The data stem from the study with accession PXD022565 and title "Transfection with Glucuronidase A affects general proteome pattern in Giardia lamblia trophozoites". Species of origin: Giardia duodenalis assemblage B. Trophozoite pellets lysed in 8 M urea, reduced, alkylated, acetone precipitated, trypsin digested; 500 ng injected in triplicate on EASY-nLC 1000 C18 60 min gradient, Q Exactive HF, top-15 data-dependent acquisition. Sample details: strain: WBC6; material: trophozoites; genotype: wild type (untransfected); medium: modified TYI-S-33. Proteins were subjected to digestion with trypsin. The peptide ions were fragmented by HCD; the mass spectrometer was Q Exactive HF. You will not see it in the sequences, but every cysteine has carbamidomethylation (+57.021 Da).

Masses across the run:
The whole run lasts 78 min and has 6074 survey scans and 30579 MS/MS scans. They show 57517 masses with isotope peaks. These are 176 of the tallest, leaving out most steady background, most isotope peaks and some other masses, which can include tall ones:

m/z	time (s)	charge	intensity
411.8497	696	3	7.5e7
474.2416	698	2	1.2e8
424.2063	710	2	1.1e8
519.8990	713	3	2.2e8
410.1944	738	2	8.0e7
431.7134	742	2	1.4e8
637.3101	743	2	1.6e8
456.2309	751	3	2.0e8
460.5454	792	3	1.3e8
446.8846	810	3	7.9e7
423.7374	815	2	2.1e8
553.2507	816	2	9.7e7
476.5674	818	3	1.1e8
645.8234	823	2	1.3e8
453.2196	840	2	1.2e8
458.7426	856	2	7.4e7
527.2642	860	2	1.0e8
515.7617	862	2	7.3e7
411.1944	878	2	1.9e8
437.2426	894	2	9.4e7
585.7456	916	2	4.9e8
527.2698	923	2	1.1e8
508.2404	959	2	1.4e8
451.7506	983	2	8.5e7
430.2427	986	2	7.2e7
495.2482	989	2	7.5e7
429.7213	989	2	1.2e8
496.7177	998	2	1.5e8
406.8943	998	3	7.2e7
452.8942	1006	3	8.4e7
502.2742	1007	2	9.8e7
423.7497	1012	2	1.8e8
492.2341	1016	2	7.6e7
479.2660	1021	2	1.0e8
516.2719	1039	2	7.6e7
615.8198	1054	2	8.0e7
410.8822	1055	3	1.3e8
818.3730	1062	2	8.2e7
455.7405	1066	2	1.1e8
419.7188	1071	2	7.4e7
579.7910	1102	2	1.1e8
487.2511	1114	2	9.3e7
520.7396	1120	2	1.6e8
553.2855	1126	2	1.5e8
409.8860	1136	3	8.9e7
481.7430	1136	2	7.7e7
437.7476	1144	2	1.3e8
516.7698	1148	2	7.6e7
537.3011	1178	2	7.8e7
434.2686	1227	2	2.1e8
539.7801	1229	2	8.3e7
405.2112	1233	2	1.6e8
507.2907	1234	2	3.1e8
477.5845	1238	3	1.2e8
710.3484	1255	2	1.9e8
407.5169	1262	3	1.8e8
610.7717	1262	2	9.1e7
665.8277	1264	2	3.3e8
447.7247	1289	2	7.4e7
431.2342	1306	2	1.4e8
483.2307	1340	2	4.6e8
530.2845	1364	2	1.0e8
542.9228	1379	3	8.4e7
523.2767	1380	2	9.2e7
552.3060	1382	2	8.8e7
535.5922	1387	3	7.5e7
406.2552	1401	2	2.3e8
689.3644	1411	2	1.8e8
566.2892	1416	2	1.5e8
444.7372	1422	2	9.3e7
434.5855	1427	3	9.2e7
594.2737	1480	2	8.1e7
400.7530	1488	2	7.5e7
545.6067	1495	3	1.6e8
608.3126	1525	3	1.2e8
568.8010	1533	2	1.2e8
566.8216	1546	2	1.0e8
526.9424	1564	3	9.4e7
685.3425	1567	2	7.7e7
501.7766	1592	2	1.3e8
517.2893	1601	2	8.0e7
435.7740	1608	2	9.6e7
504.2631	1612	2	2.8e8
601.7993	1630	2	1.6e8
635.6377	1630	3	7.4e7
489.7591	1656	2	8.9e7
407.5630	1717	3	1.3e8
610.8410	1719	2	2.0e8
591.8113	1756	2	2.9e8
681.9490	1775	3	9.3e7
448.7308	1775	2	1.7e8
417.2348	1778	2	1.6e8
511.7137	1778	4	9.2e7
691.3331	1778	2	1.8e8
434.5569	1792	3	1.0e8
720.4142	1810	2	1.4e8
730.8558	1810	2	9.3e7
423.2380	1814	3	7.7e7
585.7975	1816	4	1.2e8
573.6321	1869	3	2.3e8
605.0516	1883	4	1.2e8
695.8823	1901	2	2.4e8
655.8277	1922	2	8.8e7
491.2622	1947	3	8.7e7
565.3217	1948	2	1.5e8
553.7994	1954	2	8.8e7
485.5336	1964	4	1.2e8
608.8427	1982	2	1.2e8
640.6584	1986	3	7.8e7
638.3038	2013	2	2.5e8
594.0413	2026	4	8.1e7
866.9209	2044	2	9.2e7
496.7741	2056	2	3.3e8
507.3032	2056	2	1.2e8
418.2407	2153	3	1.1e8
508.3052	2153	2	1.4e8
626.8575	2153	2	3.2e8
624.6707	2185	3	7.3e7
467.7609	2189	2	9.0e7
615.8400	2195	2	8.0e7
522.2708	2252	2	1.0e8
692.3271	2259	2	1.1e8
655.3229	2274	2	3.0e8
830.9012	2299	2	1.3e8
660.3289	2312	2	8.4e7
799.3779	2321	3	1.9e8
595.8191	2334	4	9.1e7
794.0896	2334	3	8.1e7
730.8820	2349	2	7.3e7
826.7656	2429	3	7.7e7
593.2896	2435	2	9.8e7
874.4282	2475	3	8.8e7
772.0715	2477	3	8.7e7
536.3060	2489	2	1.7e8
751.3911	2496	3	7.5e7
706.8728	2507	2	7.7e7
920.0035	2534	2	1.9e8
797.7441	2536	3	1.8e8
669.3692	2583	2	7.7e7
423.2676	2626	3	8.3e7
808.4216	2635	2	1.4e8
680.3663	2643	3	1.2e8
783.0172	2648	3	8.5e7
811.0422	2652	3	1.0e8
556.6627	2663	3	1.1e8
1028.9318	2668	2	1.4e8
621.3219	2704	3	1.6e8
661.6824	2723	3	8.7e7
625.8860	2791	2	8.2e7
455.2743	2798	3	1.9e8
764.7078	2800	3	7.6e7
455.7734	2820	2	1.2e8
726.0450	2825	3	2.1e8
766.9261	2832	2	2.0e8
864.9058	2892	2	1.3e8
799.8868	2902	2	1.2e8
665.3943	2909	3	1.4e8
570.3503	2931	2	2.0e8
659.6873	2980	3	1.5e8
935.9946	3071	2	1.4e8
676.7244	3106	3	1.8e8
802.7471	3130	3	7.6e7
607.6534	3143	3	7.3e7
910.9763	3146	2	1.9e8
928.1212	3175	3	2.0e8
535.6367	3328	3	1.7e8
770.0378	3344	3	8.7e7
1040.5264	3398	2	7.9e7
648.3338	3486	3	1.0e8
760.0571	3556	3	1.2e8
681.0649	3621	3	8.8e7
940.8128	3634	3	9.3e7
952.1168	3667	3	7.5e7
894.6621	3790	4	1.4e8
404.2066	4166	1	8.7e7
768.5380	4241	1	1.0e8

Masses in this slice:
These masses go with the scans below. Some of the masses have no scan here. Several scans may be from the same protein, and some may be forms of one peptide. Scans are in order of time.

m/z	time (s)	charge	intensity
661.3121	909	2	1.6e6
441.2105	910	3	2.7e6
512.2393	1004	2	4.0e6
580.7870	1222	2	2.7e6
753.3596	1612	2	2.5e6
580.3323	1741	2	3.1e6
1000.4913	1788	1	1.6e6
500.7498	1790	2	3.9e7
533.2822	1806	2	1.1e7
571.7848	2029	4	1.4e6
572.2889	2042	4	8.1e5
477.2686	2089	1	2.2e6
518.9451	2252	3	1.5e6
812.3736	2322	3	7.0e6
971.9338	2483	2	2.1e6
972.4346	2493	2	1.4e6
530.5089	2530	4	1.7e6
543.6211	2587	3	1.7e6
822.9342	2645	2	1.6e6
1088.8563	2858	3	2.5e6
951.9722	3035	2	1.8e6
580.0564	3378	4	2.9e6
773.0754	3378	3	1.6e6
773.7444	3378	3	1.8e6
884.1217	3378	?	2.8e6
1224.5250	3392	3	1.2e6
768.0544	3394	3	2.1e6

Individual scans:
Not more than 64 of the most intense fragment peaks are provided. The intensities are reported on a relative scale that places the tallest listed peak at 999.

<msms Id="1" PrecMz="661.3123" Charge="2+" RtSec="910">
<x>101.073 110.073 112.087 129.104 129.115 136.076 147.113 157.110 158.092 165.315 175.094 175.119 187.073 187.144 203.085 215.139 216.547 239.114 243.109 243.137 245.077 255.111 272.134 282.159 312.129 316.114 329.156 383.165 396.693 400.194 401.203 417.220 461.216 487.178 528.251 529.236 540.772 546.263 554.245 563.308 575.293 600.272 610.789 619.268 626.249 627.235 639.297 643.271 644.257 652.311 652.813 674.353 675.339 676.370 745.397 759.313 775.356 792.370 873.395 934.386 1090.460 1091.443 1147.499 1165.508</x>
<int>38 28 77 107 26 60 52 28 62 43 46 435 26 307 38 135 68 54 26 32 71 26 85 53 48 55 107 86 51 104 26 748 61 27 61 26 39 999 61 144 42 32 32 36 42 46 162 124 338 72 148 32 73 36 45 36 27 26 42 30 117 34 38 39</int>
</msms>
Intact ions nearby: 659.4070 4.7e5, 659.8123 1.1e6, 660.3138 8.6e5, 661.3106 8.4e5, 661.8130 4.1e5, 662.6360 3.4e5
Peptide call: TLGEENDTMRR 0.99
Interpreted peaks: 175.119 = y1, 187.144 = a2, 563.308 = y4, 215.139 = b2, 1090.460 = y9-NH3, 112.087 = immonium R-NH3, 652.311 = prec-H2O++, 158.092 = y1-NH3, 554.245 = y9++, 461.216 = y7++, 316.114 = internal GEE, 396.693 = y6++, 1147.499 = b10, 759.313 = b7, 610.789 = y10++, 157.110 = y1-H2O, 775.356 = y6-NH3, 792.370 = y6, 129.115 = immonium R, 401.203 = b4

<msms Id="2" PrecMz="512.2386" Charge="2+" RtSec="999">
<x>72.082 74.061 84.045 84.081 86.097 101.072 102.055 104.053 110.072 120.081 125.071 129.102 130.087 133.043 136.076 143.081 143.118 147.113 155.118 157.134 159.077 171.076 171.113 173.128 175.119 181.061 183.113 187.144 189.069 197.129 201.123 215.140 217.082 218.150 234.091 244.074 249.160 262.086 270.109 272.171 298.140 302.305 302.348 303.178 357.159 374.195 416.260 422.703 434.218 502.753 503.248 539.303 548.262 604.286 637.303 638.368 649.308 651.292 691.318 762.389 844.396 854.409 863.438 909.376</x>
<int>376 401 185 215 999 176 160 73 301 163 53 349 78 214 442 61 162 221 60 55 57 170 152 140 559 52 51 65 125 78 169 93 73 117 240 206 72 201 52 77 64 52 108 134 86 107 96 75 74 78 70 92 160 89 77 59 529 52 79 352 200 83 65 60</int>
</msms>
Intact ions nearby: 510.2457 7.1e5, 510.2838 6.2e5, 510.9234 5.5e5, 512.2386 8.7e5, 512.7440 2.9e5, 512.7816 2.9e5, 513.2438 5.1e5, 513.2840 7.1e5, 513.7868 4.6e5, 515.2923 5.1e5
Peptide call: CTITNCVR 0.99
Interpreted peaks: 86.097 = immonium L/I, 175.119 = y1, 649.308 = y5, 74.061 = immonium T, 72.082 = immonium V, 762.389 = y6, 234.091 = a2, 133.043 = a1, 244.074 = b2-H2O, 262.086 = b2, 548.262 = y4, 357.159 = b3-H2O, 434.218 = y3, 863.438 = y7

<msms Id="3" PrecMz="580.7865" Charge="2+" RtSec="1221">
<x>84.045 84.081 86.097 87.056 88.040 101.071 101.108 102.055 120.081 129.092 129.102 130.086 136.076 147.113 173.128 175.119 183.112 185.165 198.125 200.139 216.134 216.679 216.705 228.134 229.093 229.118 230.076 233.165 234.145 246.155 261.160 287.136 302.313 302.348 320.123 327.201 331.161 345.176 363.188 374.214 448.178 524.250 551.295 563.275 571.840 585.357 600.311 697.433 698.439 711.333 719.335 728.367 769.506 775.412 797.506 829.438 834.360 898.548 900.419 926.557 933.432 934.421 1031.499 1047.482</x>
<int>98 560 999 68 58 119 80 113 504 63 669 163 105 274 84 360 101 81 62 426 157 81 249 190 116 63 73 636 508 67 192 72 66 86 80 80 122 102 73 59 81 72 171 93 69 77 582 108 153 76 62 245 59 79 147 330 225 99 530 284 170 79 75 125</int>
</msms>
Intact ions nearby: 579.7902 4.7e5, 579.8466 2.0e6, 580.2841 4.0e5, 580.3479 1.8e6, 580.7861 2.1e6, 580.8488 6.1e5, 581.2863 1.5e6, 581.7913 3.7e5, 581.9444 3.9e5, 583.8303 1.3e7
Peptide call: IFGDQPEQAR 0.90
Interpreted peaks: 86.097 = immonium L/I, 233.165 = a2, 600.311 = y5, 900.419 = y8, 120.081 = immonium F, 175.119 = y1, 728.367 = y6, 261.160 = b2, 1047.482 = y9, 101.071 = immonium Q, 102.055 = immonium E, 84.045 = immonium E-H2O, 320.123 = internal FGD, 711.333 = y6-NH3, 524.250 = y9++, 246.155 = y2, 374.214 = y3, 88.040 = immonium D
Probable second peptide in the scan: NLVDSDAEAAR, 2+, precursor 580.78. Ions: 228.134 = b2, 327.201 = b3, 719.335 = y7, 834.360 = y8, 933.432 = y9

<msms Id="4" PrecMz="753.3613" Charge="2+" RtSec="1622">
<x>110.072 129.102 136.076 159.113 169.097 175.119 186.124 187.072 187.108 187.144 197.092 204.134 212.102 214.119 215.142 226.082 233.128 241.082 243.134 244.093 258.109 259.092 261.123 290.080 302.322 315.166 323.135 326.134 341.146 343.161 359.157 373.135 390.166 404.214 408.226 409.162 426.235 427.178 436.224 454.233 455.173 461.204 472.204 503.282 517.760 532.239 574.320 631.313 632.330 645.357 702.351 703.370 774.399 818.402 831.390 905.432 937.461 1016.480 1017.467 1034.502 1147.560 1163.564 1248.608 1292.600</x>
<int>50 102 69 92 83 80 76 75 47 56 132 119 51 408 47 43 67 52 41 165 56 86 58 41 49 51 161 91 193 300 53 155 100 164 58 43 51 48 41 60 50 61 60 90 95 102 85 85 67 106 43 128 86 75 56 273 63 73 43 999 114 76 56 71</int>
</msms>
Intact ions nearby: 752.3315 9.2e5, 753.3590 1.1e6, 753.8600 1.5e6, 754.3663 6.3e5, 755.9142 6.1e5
Peptide call: VNEEPYEAAVAEGK 0.99
Interpreted peaks: 214.119 = b2, 343.161 = b3, 244.093 = internal NE, 404.214 = y4, 373.135 = internal NEE, 197.092 = b2-NH3, 204.134 = y2, 645.357 = y7, 129.102 = y1-H2O, 532.239 = internal PYEAA, 390.166 = internal EPY, 517.760 = y10++, 326.134 = b3-NH3, 503.282 = y5, 259.092 = internal EE, 774.399 = y8, 631.313 = internal PYEAAV, 574.320 = y6, 1163.564 = y11, 186.124 = a2, 187.072 = internal EG, 1292.600 = y12, 136.076 = immonium Y, 233.128 = internal PY-CO, 937.461 = y9, 461.204 = internal PYEA, 472.204 = b4, 261.123 = internal PY, 258.109 = internal AEG, 241.082 = internal EE-H2O, 315.166 = a3, 455.173 = b4-NH3, 187.108 = y2-NH3, 226.082 = internal NE-H2O

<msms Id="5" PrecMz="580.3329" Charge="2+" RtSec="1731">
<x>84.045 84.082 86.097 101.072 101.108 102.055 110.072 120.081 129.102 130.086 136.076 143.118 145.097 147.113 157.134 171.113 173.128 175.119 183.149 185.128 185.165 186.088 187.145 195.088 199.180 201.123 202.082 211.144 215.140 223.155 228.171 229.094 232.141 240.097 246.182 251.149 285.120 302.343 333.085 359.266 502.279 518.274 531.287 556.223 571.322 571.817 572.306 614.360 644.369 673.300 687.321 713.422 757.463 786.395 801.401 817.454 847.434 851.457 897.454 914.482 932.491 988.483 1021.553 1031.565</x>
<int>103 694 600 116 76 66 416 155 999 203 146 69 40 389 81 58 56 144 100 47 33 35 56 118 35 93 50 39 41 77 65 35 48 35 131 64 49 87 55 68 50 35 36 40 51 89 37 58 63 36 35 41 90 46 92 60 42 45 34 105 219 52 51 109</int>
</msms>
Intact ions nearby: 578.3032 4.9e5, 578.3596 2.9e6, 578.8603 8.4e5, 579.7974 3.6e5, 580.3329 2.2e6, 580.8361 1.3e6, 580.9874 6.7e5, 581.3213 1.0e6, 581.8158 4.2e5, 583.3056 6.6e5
Peptide call: KVDDLTEIVK 0.99
Interpreted peaks: 129.102 = y1-H2O, 84.082 = immonium K-NH3, 86.097 = immonium L/I, 147.113 = y1, 932.491 = y8, 130.086 = y1-NH3, 246.182 = y2, 1031.565 = y9, 914.482 = b8, 84.045 = immonium E-H2O, 801.401 = b7, 571.817 = prec-NH3++, 101.108 = a1, 359.266 = y3, 102.055 = immonium E, 228.171 = b2, 571.322 = prec-H2O++, 211.144 = b2-NH3, 897.454 = b8-NH3

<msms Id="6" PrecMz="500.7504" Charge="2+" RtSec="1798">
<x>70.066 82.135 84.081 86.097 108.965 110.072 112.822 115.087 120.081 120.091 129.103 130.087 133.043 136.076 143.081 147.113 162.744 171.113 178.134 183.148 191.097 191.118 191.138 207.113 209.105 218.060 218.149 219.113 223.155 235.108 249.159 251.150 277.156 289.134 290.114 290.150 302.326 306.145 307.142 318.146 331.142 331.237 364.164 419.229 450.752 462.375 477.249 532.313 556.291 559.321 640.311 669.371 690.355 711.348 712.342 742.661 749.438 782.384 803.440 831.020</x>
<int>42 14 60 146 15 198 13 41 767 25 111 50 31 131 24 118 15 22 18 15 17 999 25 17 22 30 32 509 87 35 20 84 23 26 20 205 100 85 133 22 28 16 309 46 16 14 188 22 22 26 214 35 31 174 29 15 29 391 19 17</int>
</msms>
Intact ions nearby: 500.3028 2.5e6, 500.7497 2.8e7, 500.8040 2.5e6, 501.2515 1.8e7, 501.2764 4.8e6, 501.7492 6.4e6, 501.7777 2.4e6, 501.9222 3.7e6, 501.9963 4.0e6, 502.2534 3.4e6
Peptide call: AFAAYLGCK 0.99
Interpreted peaks: 191.118 = a2, 120.081 = immonium F, 219.113 = b2, 782.384 = y7, 364.164 = y3, 640.311 = y5, 290.150 = b3, 477.249 = y4, 711.348 = y6, 86.097 = immonium L/I, 307.142 = y2, 136.076 = immonium Y, 147.113 = y1, 129.103 = y1-H2O, 306.145 = internal AAY, 84.081 = immonium K-NH3, 130.087 = y1-NH3, 419.229 = internal AAYL, 115.087 = internal AA-CO, 235.108 = internal AY, 133.043 = immonium C(cam), 218.060 = internal GC, 331.142 = internal LGC, 289.134 = y2-H2O, 143.081 = internal AA, 277.156 = internal YL, 171.113 = internal LG, 290.114 = y2-NH3, 249.159 = internal YL-CO, 207.113 = internal AY-CO

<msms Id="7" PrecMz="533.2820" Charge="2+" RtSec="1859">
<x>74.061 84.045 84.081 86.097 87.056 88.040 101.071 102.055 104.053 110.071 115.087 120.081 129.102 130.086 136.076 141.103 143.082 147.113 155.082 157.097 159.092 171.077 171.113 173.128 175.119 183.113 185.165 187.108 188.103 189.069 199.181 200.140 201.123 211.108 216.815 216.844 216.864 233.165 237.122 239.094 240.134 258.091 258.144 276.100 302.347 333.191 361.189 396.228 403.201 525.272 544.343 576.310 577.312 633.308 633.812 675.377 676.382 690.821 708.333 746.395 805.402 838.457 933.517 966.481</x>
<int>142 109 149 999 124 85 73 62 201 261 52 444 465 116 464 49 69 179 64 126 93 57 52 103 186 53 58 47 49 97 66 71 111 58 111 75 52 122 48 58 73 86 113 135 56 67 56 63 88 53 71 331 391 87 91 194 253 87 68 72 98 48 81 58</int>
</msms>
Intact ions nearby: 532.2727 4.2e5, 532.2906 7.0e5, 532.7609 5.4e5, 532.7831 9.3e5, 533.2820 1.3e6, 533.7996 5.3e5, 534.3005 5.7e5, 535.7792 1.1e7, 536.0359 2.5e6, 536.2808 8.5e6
Peptide call: VGYSDLGGLGK 0.99
Interpreted peaks: 86.097 = immonium L/I, 129.102 = a2, 136.076 = immonium Y, 147.113 = y1, 84.081 = immonium K-NH3, 157.097 = b2, 130.086 = y1-NH3, 88.040 = immonium D, 746.395 = y8, 544.343 = y6, 966.481 = y10, 187.108 = y2-NH3

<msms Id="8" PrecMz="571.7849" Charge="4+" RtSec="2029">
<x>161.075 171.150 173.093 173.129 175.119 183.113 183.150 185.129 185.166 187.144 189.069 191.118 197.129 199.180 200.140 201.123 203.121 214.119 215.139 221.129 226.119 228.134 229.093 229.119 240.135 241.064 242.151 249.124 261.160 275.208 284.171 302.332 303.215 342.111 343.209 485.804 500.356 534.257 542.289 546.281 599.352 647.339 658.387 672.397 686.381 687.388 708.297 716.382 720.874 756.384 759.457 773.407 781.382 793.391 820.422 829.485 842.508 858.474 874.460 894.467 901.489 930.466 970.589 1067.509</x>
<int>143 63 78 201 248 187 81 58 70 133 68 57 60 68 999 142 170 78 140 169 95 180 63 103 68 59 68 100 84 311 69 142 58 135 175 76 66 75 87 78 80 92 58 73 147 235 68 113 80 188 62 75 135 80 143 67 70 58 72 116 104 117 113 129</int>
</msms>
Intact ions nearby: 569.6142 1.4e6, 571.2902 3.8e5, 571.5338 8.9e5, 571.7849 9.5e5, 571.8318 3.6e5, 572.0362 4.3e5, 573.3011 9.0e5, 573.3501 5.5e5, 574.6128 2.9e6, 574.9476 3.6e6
Peptide call: NIGMNNGAAFLIHHACTADKK selected as M+1 0.85
Interpreted peaks: 200.140 = a2, 275.208 = y2, 756.384 = y13++, 228.134 = b2, 820.422 = y15++, 781.382 = b15++, 1067.509 = y9, 647.339 = y11++, 720.874 = y12++, 793.391 = y7, 534.257 = y9++

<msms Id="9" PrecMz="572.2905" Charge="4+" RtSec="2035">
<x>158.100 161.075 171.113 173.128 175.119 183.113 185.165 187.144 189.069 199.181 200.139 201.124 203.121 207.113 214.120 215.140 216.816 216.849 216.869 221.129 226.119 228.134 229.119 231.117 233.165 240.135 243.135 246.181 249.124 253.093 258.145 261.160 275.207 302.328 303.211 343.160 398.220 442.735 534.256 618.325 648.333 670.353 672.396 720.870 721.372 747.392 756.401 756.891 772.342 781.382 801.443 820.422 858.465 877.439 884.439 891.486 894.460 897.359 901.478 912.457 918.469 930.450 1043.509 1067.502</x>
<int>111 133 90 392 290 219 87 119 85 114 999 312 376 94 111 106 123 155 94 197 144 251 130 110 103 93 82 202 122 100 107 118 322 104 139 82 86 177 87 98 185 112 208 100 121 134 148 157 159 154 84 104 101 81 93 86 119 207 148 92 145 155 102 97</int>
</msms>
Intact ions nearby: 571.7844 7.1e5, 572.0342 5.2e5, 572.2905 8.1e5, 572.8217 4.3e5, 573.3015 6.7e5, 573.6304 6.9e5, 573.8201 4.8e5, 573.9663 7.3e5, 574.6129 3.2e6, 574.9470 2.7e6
Peptide call: NIGMNNGAAFLIHHACTADKK selected as M+3 0.90
Interpreted peaks: 200.139 = a2, 275.207 = y2, 228.134 = b2, 772.342 = b8, 930.450 = y8, 781.382 = b15++, 756.401 = y13++, 747.392 = y13-H2O++, 721.372 = y12++ isotope, 820.422 = y15++, 720.870 = y12++, 1067.502 = y9, 534.256 = y9++, 877.439 = y16++

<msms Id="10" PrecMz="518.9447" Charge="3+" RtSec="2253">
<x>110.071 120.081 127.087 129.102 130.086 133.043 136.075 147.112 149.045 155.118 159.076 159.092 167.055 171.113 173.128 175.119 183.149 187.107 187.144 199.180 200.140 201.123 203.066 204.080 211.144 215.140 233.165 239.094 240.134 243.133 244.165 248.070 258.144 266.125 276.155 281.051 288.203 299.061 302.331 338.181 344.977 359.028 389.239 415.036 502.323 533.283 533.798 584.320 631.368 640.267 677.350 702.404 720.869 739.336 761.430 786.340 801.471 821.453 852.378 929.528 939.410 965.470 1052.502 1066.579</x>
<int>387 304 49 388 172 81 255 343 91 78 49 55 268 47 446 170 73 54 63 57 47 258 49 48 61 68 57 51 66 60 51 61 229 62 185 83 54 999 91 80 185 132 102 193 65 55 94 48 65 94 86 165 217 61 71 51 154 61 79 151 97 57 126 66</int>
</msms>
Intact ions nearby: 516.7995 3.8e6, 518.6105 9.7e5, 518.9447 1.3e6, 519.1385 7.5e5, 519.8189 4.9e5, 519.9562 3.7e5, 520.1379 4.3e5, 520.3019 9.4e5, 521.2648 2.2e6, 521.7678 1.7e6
Peptide call: LSDATHQVAELLEK selected as M+1 0.99
Interpreted peaks: 173.128 = a2, 129.102 = y1-H2O, 110.071 = immonium H, 147.112 = y1, 201.123 = b2, 258.144 = y2-H2O, 720.869 = y13++, 276.155 = y2, 130.086 = y1-NH3, 702.404 = y6, 801.471 = y7, 929.528 = y8, 1052.502 = b10, 389.239 = y3, 533.798 = y9++, 677.350 = y12++, 1066.579 = y9, 631.368 = y5, 502.323 = y4, 584.320 = y10++

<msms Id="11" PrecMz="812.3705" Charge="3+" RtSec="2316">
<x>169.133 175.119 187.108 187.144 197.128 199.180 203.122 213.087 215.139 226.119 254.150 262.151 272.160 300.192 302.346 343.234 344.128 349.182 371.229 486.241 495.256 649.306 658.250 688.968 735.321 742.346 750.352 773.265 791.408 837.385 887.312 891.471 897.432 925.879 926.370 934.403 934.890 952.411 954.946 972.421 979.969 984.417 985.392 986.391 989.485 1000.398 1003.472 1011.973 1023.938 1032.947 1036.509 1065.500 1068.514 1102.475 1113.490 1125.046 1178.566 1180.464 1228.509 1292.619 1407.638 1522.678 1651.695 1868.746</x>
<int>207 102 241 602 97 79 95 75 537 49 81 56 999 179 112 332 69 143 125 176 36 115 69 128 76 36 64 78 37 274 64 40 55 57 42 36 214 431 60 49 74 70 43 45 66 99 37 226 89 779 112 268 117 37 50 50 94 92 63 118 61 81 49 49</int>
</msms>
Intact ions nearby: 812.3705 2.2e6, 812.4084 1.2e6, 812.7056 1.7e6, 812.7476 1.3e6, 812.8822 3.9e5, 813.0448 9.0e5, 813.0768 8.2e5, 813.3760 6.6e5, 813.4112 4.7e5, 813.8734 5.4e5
Peptide call: TLGVPVGCEDDNLIDSTYHSSR 0.90
Interpreted peaks: 272.160 = b3, 1032.947 = y18++, 187.144 = a2, 215.139 = b2, 952.411 = y8, 343.234 = a4, 837.385 = y7, 1065.500 = y9, 934.890 = y16++, 486.241 = y4, 349.182 = y3, 371.229 = b4, 1292.619 = y11, 649.306 = y5, 175.119 = y1, 197.128 = b2-H2O, 1023.938 = y18-H2O++, 1522.678 = y13, 254.150 = b3-H2O, 984.417 = y17++, 658.250 = internal PVGCED, 750.352 = y6, 1407.638 = y12, 925.879 = y16-H2O++, 262.151 = y2, 926.370 = y16-NH3++, 1102.475 = y20-NH3++, 934.403 = y8-H2O

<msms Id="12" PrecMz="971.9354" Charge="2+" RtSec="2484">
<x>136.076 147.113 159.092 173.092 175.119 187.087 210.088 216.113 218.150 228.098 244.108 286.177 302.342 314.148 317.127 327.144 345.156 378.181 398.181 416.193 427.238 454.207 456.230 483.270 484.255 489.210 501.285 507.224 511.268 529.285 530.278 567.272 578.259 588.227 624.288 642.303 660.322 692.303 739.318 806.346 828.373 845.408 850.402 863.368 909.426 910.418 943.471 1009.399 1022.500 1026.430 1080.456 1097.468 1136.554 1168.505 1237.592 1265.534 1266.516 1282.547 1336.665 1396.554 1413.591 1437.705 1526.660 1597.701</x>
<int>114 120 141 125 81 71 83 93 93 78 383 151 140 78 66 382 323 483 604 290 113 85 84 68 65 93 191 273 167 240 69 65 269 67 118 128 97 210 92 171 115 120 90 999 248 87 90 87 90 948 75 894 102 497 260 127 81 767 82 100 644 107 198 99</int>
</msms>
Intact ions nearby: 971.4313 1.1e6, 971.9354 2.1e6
Peptide call: GWTALMNAAYGNNAECAK selected as M+1 0.99
Interpreted peaks: 863.368 = y8, 1026.430 = y9, 1097.468 = y10, 1282.547 = y12, 1413.591 = y13, 398.181 = b4-H2O, 1168.505 = y11, 378.181 = y3, 244.108 = b2, 327.144 = b3-H2O, 345.156 = b3, 416.193 = b4, 507.224 = y4, 578.259 = y5, 692.303 = y6, 1526.660 = y14, 806.346 = y7, 511.268 = b5-H2O, 286.177 = internal TAL, 159.092 = immonium W, 642.303 = b6-H2O, 1265.534 = y12-NH3, 173.092 = internal TA, 147.113 = y1, 828.373 = b8-NH3, 136.076 = immonium Y, 1396.554 = y13-NH3, 1597.701 = y15, 660.322 = b6, 489.210 = y4-H2O, 218.150 = y2, 216.113 = a2, 1009.399 = y9-NH3, 317.127 = internal MNA

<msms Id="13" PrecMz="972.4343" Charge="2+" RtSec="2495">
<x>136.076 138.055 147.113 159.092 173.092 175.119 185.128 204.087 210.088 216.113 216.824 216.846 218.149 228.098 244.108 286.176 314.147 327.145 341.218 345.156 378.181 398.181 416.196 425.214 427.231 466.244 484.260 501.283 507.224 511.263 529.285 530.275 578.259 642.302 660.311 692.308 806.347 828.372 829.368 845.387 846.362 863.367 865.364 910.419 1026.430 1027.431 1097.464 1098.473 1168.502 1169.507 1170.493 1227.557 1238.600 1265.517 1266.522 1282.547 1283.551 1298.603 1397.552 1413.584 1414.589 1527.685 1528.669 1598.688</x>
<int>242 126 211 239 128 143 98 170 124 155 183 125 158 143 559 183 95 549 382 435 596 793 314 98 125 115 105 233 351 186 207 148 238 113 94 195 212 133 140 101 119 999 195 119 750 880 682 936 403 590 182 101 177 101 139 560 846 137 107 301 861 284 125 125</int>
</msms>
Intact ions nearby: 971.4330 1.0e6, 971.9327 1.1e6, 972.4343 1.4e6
Peptide call: GWTALMNAAYGNNAECAK selected as M+2 0.98
Interpreted peaks: 863.367 = y8, 1098.473 = y10 isotope, 1027.431 = y9 isotope, 1414.589 = y13 isotope, 1283.551 = y12 isotope, 398.181 = b4-H2O, 1026.430 = y9, 1097.464 = y10, 378.181 = y3, 1169.507 = y11 isotope, 1282.547 = y12, 244.108 = b2, 327.145 = b3-H2O, 345.156 = b3, 1168.502 = y11, 507.224 = y4, 416.196 = b4, 1413.584 = y13, 136.076 = immonium Y, 159.092 = immonium W, 578.259 = y5, 806.347 = y7, 147.113 = y1, 692.308 = y6, 511.263 = b5-H2O, 286.176 = internal TAL, 218.149 = y2, 216.113 = a2, 829.368 = b8-NH3 isotope, 1266.522 = y12-NH3 isotope, 828.372 = b8-NH3, 173.092 = internal TA, 642.302 = b6-H2O, 1265.517 = y12-NH3, 845.387 = b8, 185.128 = internal AL, 660.311 = b6

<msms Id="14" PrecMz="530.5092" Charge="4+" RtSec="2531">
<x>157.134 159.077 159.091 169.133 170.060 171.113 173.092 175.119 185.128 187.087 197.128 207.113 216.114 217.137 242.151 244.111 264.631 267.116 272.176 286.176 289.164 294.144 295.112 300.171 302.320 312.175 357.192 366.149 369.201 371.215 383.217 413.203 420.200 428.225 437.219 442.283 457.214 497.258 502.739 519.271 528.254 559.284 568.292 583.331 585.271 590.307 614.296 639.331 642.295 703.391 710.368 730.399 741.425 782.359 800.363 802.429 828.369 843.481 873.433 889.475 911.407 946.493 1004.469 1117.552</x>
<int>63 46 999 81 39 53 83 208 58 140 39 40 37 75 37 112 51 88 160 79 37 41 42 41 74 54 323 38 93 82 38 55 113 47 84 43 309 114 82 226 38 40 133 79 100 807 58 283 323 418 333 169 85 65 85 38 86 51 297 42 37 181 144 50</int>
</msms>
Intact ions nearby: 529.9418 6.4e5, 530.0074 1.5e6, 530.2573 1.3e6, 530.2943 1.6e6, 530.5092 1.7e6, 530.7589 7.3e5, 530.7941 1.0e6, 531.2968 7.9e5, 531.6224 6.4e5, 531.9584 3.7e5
Peptide call: RGQDAGGWTALMYAAAQGHR selected as M+2 0.99
Interpreted peaks: 159.091 = immonium W, 710.368 = y7, 642.295 = b7, 457.214 = b4, 873.433 = y8, 639.331 = y6, 175.119 = y1, 1004.469 = y9, 568.292 = y5, 497.258 = y4, 585.271 = b6, 369.201 = y3, 267.116 = internal MY-CO, 828.369 = b8, 437.219 = y8++, 173.092 = internal TA, 502.739 = y9++, 286.176 = internal TAL, 157.134 = internal AL-CO, 185.128 = internal AL, 614.296 = a7, 312.175 = y2, 264.631 = b5++, 1117.552 = y10, 295.112 = internal MY, 559.284 = y10++, 366.149 = internal MYA, 528.254 = b5, 911.407 = b9-H2O

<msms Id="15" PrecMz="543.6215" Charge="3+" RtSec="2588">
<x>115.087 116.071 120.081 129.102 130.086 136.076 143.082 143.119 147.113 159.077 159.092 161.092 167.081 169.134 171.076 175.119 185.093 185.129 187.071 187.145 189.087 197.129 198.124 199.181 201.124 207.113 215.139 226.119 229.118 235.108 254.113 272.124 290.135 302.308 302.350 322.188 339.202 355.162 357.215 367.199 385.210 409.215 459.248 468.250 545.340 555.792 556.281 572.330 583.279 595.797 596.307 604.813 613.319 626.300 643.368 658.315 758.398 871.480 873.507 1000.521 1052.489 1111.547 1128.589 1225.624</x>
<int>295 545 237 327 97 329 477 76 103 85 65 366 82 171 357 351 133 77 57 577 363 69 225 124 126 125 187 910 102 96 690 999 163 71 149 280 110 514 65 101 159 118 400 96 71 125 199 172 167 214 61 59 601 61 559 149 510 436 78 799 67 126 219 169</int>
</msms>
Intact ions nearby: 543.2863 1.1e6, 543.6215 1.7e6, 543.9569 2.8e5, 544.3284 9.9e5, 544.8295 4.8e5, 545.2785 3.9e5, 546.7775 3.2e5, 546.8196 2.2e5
Peptide call: STTLPQELDALHFR selected as M+1 0.99
Interpreted peaks: 272.124 = b3-H2O, 226.119 = internal PQ, 1000.521 = y8, 613.319 = y10++, 187.145 = internal TL-CO, 643.368 = y5, 355.162 = internal PQE, 758.398 = y6, 871.480 = y7, 459.248 = y3, 161.092 = a2, 189.087 = b2, 171.076 = b2-H2O, 175.119 = y1, 322.188 = y2, 120.081 = immonium F, 198.124 = internal PQ-CO, 1128.589 = y9, 556.281 = y9-NH3++, 215.139 = internal TL, 572.330 = y4, 1225.624 = y10, 290.135 = b3, 385.210 = b4-H2O, 1111.547 = y9-NH3, 201.124 = internal LD-CO, 555.792 = y9-H2O++, 339.202 = internal LPQ, 229.118 = internal LD, 468.250 = internal LPQE, 159.077 = internal DA-CO, 185.129 = internal AL, 197.129 = internal TL-H2O, 604.813 = y10-NH3++, 187.071 = internal DA

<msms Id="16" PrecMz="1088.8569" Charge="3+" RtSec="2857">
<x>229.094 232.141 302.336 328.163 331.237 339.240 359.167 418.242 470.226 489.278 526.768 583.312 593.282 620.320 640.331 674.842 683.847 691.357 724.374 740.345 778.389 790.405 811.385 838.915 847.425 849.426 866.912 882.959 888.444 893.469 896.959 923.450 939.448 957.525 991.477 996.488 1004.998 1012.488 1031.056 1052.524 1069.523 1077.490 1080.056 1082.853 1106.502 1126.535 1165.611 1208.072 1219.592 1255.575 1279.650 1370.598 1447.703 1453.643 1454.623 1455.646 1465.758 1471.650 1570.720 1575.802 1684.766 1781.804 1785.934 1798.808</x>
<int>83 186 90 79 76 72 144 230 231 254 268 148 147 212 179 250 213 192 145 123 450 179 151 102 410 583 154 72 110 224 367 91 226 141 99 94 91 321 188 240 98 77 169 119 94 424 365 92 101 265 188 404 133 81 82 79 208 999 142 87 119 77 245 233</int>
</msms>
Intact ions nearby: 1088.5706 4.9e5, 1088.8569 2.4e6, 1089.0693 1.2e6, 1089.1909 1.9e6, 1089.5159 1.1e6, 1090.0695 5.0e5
Peptide call: SDRPHFAQLINSVNNVTDENYASAMASVGR selected as M+1 0.99
Interpreted peaks: 1471.650 = y14, 849.426 = y9, 778.389 = y8, 1126.535 = y11, 847.425 = b15++, 1370.598 = y13, 896.959 = b16++, 1165.611 = b10, 1012.488 = y10, 526.768 = b9++, 1255.575 = y12, 489.278 = y5, 674.842 = b12-H2O++, 1052.524 = b9, 1798.808 = y17, 470.226 = b8++, 418.242 = y4, 939.448 = b8, 683.847 = b12++, 620.320 = y6, 1465.758 = b13, 691.357 = y7, 1279.650 = b11, 232.141 = y2, 640.331 = b11++, 790.405 = b14++, 811.385 = b7, 583.312 = b10++, 593.282 = b5, 724.374 = b13-H2O++, 359.167 = b3, 1570.720 = y15, 740.345 = b6, 1684.766 = y16, 1082.853 = prec-NH3+++, 888.444 = b16-NH3++, 838.915 = b15-NH3++, 1069.523 = b19++, 996.488 = b18-NH3++, 1208.072 = b21++, 1004.998 = b18++, 229.094 = internal NN, 1454.623 = y14-NH3, 1453.643 = y14-H2O, 328.163 = internal VNN

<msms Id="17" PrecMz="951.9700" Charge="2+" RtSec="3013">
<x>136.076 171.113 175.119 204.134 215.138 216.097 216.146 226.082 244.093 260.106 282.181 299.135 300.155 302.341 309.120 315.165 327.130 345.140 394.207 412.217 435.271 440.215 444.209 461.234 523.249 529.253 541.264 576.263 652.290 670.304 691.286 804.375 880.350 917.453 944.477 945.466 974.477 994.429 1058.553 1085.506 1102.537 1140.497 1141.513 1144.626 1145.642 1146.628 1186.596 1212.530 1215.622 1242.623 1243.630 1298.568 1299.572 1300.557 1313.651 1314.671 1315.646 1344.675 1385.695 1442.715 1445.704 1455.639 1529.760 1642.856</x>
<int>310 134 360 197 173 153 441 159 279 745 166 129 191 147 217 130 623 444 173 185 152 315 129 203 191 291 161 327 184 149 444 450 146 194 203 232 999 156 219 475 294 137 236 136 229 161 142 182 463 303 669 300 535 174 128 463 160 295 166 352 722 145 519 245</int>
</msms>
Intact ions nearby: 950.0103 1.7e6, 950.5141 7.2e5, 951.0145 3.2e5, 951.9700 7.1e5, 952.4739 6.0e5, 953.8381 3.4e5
Peptide call: ENTITELQGLLDDQEGK 0.99
Interpreted peaks: 974.477 = y9, 1445.704 = y13, 327.130 = b3-H2O, 1085.506 = y10-NH3, 1215.622 = y11, 804.375 = y7, 345.140 = b3, 691.286 = y6, 1442.715 = b13, 576.263 = y5, 440.215 = b4-H2O, 1344.675 = y12, 1102.537 = y10, 244.093 = b2, 461.234 = y4, 204.134 = y2, 917.453 = y8, 215.138 = internal TI, 541.264 = b5-H2O, 226.082 = b2-H2O, 216.097 = a2, 670.304 = b6-H2O, 171.113 = internal GL, 315.165 = y3-H2O, 444.209 = y4-NH3

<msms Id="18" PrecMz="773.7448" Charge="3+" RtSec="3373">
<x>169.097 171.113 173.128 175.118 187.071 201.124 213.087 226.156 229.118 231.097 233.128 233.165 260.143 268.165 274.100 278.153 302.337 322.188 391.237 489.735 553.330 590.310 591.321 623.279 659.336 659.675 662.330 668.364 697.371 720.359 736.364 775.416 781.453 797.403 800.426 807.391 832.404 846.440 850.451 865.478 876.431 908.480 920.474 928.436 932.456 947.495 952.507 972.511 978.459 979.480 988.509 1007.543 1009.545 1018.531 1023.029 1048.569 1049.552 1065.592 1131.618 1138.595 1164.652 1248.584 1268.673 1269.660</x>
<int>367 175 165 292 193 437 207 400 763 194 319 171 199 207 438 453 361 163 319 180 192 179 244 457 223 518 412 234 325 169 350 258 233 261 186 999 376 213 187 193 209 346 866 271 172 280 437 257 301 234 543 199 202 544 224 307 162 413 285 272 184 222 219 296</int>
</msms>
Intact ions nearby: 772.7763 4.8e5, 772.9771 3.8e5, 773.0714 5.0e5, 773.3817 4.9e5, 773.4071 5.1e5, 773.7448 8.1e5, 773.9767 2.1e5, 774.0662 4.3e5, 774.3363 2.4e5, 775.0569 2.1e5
Peptide call: LDLPKDVLDEMKLSEAELMK selected as M+2 0.99
Interpreted peaks: 807.391 = y7, 920.474 = y8, 229.118 = b2, 988.509 = y17++, 659.675 = y17+++ isotope, 278.153 = y2, 201.124 = a2, 391.237 = y3, 1048.569 = y9, 1138.595 = b10, 591.321 = y5, 668.364 = internal PKDVLD, 781.453 = b7, 659.336 = y17+++, 1009.545 = b9, 260.143 = y2-H2O, 590.310 = y10++, 720.359 = y6

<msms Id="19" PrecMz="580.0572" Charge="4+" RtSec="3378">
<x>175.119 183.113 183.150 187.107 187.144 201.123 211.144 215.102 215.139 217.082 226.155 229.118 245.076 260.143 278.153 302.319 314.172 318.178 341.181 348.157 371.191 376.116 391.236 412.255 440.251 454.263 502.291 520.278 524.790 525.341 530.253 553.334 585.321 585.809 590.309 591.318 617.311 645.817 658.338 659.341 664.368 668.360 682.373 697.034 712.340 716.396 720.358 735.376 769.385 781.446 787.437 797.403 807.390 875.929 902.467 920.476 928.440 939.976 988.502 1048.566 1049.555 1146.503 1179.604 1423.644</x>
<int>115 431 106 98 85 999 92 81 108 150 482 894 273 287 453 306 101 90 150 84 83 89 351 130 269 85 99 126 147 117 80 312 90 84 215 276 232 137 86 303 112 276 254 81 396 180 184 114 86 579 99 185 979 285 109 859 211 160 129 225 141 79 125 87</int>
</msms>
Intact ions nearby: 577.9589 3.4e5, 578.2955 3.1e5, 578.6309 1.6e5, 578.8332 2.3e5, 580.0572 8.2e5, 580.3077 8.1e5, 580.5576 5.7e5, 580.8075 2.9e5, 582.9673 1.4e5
Peptide call: LDLPKDVLDEMKLSEAELMK 0.99
Interpreted peaks: 201.123 = a2, 807.390 = y7, 229.118 = b2, 920.476 = y8, 781.446 = b7, 226.155 = internal PK, 278.153 = y2, 712.340 = y12++, 391.236 = y3, 553.334 = internal PKDVL, 659.341 = y17+++, 260.143 = y2-H2O, 875.929 = y15++, 591.318 = y5, 668.360 = internal PKDVLD, 245.076 = internal DE, 440.251 = internal PKDV, 682.373 = b6, 1048.566 = y9, 590.309 = y10++, 720.358 = y6, 939.976 = y16++, 217.082 = internal SE, 341.181 = internal PKD, 524.790 = y9++, 645.817 = y11-H2O++, 988.502 = y17++, 520.278 = y4, 1179.604 = y10, 735.376 = y19+++, 664.368 = b6-H2O, 902.467 = y8-H2O, 183.150 = internal LP-CO, 314.172 = internal AEL, 187.107 = internal DV-CO, 211.144 = internal LP, 376.116 = internal DEM, 454.263 = internal DLPK, 215.102 = internal DV, 697.034 = y18+++

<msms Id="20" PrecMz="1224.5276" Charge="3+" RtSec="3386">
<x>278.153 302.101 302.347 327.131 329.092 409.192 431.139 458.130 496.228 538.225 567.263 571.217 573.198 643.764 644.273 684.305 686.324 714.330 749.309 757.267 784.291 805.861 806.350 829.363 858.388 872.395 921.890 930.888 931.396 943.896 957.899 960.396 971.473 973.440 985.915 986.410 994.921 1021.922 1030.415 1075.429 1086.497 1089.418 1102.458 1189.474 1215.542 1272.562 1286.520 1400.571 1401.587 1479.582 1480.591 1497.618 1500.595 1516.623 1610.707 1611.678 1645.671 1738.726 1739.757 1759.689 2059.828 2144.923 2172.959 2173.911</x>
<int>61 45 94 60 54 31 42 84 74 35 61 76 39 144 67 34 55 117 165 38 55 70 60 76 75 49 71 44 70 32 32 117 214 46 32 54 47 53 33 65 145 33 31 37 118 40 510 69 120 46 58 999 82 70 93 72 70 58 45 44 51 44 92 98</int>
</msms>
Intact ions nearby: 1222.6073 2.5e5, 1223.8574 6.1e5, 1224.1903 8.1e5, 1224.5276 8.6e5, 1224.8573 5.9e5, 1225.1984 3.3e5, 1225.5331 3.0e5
Peptide call: IDWDRWVDEGEDENTAGALPNPNDMDFASMMK selected as M+2 0.99
Interpreted peaks: 1497.618 = y13, 1286.520 = y11, 971.473 = b7, 749.309 = y13++, 1086.497 = b8, 643.764 = y11++, 1401.587 = b11, 1215.542 = b9, 714.330 = y6, 960.396 = y8, 1610.707 = y14, 2172.959 = b19, 829.363 = y7, 496.228 = y4, 921.890 = b15-H2O++, 931.396 = b15++ isotope, 1645.671 = b13, 805.861 = y14++, 1516.623 = b12, 1400.571 = y12, 1075.429 = y9, 567.263 = y5, 278.153 = y2, 327.131 = internal PND, 1480.591 = y13-NH3, 1738.726 = y16, 686.324 = b5, 986.410 = b17-NH3++, 1021.922 = b18-NH3++, 2059.828 = b18, 872.395 = b6, 994.921 = b17++, 1479.582 = y13-H2O, 302.101 = internal DEG, 1759.689 = b14, 930.888 = b15++, 431.139 = internal DEGE, 1272.562 = b10, 573.198 = internal PNDMD, 1189.474 = y10, 538.225 = y9++, 1030.415 = b18++, 985.915 = b17-H2O++, 957.899 = b16-NH3++, 409.192 = y3

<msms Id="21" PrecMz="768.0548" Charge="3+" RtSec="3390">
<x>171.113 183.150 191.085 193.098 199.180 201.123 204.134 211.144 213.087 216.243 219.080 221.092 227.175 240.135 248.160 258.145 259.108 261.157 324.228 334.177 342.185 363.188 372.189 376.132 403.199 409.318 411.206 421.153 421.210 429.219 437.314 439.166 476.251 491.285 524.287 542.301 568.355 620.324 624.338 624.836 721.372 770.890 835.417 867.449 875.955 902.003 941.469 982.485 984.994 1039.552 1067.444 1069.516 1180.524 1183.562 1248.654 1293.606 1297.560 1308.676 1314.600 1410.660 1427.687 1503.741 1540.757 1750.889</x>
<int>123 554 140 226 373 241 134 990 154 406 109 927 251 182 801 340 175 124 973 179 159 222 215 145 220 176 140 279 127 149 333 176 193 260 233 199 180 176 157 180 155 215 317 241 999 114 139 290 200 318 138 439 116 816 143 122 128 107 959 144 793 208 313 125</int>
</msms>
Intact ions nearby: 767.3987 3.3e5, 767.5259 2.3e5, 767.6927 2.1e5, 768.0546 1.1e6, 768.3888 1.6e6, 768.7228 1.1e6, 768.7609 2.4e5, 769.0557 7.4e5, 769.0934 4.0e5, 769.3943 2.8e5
Peptide call: YGISMPLLLMNSFNTEKDTK 0.99
Interpreted peaks: 875.955 = y15++, 211.144 = internal PL, 324.228 = internal PLL, 1314.600 = y11, 221.092 = b2, 1183.562 = y10, 248.160 = y2, 1427.687 = y12, 183.150 = internal PL-CO, 1069.516 = y9, 199.180 = internal LL-CO, 258.145 = internal EK, 437.314 = internal PLLL, 835.417 = y7, 1540.757 = y13, 982.485 = y8, 491.285 = y4, 227.175 = internal LL, 201.123 = internal IS, 867.449 = y15-NH3++, 193.098 = a2, 363.188 = y3, 403.199 = b4-H2O, 770.890 = y13++, 984.994 = y17++, 240.135 = internal EK-H2O, 568.355 = internal PLLLM, 334.177 = b3, 620.324 = y5, 342.185 = internal MPL, 721.372 = y6, 429.219 = internal ISMP, 1410.660 = y12-NH3, 191.085 = internal SM-CO, 941.469 = y16++, 1297.560 = y11-NH3, 421.210 = b4, 1750.889 = y15, 171.113 = internal GI, 219.080 = internal SM

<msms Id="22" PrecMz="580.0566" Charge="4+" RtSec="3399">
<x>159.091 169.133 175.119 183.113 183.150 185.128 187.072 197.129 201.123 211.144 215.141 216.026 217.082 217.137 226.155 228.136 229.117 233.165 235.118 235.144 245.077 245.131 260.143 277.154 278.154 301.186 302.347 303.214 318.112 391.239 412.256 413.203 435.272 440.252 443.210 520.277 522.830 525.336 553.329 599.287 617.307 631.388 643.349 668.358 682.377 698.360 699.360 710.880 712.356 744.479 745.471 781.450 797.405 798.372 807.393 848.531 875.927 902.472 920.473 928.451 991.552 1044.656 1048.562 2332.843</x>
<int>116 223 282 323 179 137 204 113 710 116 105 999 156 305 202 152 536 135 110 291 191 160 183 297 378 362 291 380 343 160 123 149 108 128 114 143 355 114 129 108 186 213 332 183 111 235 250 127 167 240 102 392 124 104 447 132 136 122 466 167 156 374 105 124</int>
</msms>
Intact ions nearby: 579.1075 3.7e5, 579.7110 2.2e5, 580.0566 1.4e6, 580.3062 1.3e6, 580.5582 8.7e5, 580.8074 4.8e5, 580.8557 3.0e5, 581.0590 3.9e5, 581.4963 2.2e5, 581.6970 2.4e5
The same precursor as scan 19 and at about the same time. Recurring here: scan 19's y2, y3, y4, y7, y8, y9, y12++ and y15++.
Peptide call: LDLPKDVLDEMKLSEAELMK 0.99
Interpreted peaks: 201.123 = a2, 229.117 = b2, 920.473 = y8, 807.393 = y7, 781.450 = b7, 278.154 = y2, 699.360 = b12++, 668.358 = internal PKDVLD, 260.143 = y2-H2O, 712.356 = y12++, 391.239 = y3, 991.552 = b9-H2O, 520.277 = y4, 875.927 = y15++, 553.329 = internal PKDVL, 440.252 = internal PKDV, 902.472 = y8-H2O, 443.210 = internal DVLD, 682.377 = b6, 1048.562 = y9

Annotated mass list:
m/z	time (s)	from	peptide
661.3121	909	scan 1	TLGEENDTMRR
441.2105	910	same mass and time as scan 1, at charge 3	TLGEENDTMRR
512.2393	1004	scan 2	CTITNCVR
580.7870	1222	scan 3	IFGDQPEQAR
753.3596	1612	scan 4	VNEEPYEAAVAEGK
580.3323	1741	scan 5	KVDDLTEIVK
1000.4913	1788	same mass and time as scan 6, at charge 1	AFAAYLGCK
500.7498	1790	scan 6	AFAAYLGCK
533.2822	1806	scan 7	VGYSDLGGLGK
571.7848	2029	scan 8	NIGMNNGAAFLIHHACTADKK selected as M+1
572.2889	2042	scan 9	NIGMNNGAAFLIHHACTADKK selected as M+3
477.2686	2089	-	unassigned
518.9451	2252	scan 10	LSDATHQVAELLEK selected as M+1
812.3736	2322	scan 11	TLGVPVGCEDDNLIDSTYHSSR
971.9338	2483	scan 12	GWTALMNAAYGNNAECAK selected as M+1
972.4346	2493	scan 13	GWTALMNAAYGNNAECAK selected as M+2
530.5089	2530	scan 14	RGQDAGGWTALMYAAAQGHR selected as M+2
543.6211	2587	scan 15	STTLPQELDALHFR selected as M+1
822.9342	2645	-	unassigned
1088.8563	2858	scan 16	SDRPHFAQLINSVNNVTDENYASAMASVGR selected as M+1
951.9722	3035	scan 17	ENTITELQGLLDDQEGK
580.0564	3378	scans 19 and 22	LDLPKDVLDEMKLSEAELMK
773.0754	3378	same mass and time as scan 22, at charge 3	LDLPKDVLDEMKLSEAELMK
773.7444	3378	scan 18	LDLPKDVLDEMKLSEAELMK selected as M+2
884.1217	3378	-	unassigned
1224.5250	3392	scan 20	IDWDRWVDEGEDENTAGALPNPNDMDFASMMK selected as M+2
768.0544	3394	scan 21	YGISMPLLLMNSFNTEKDTK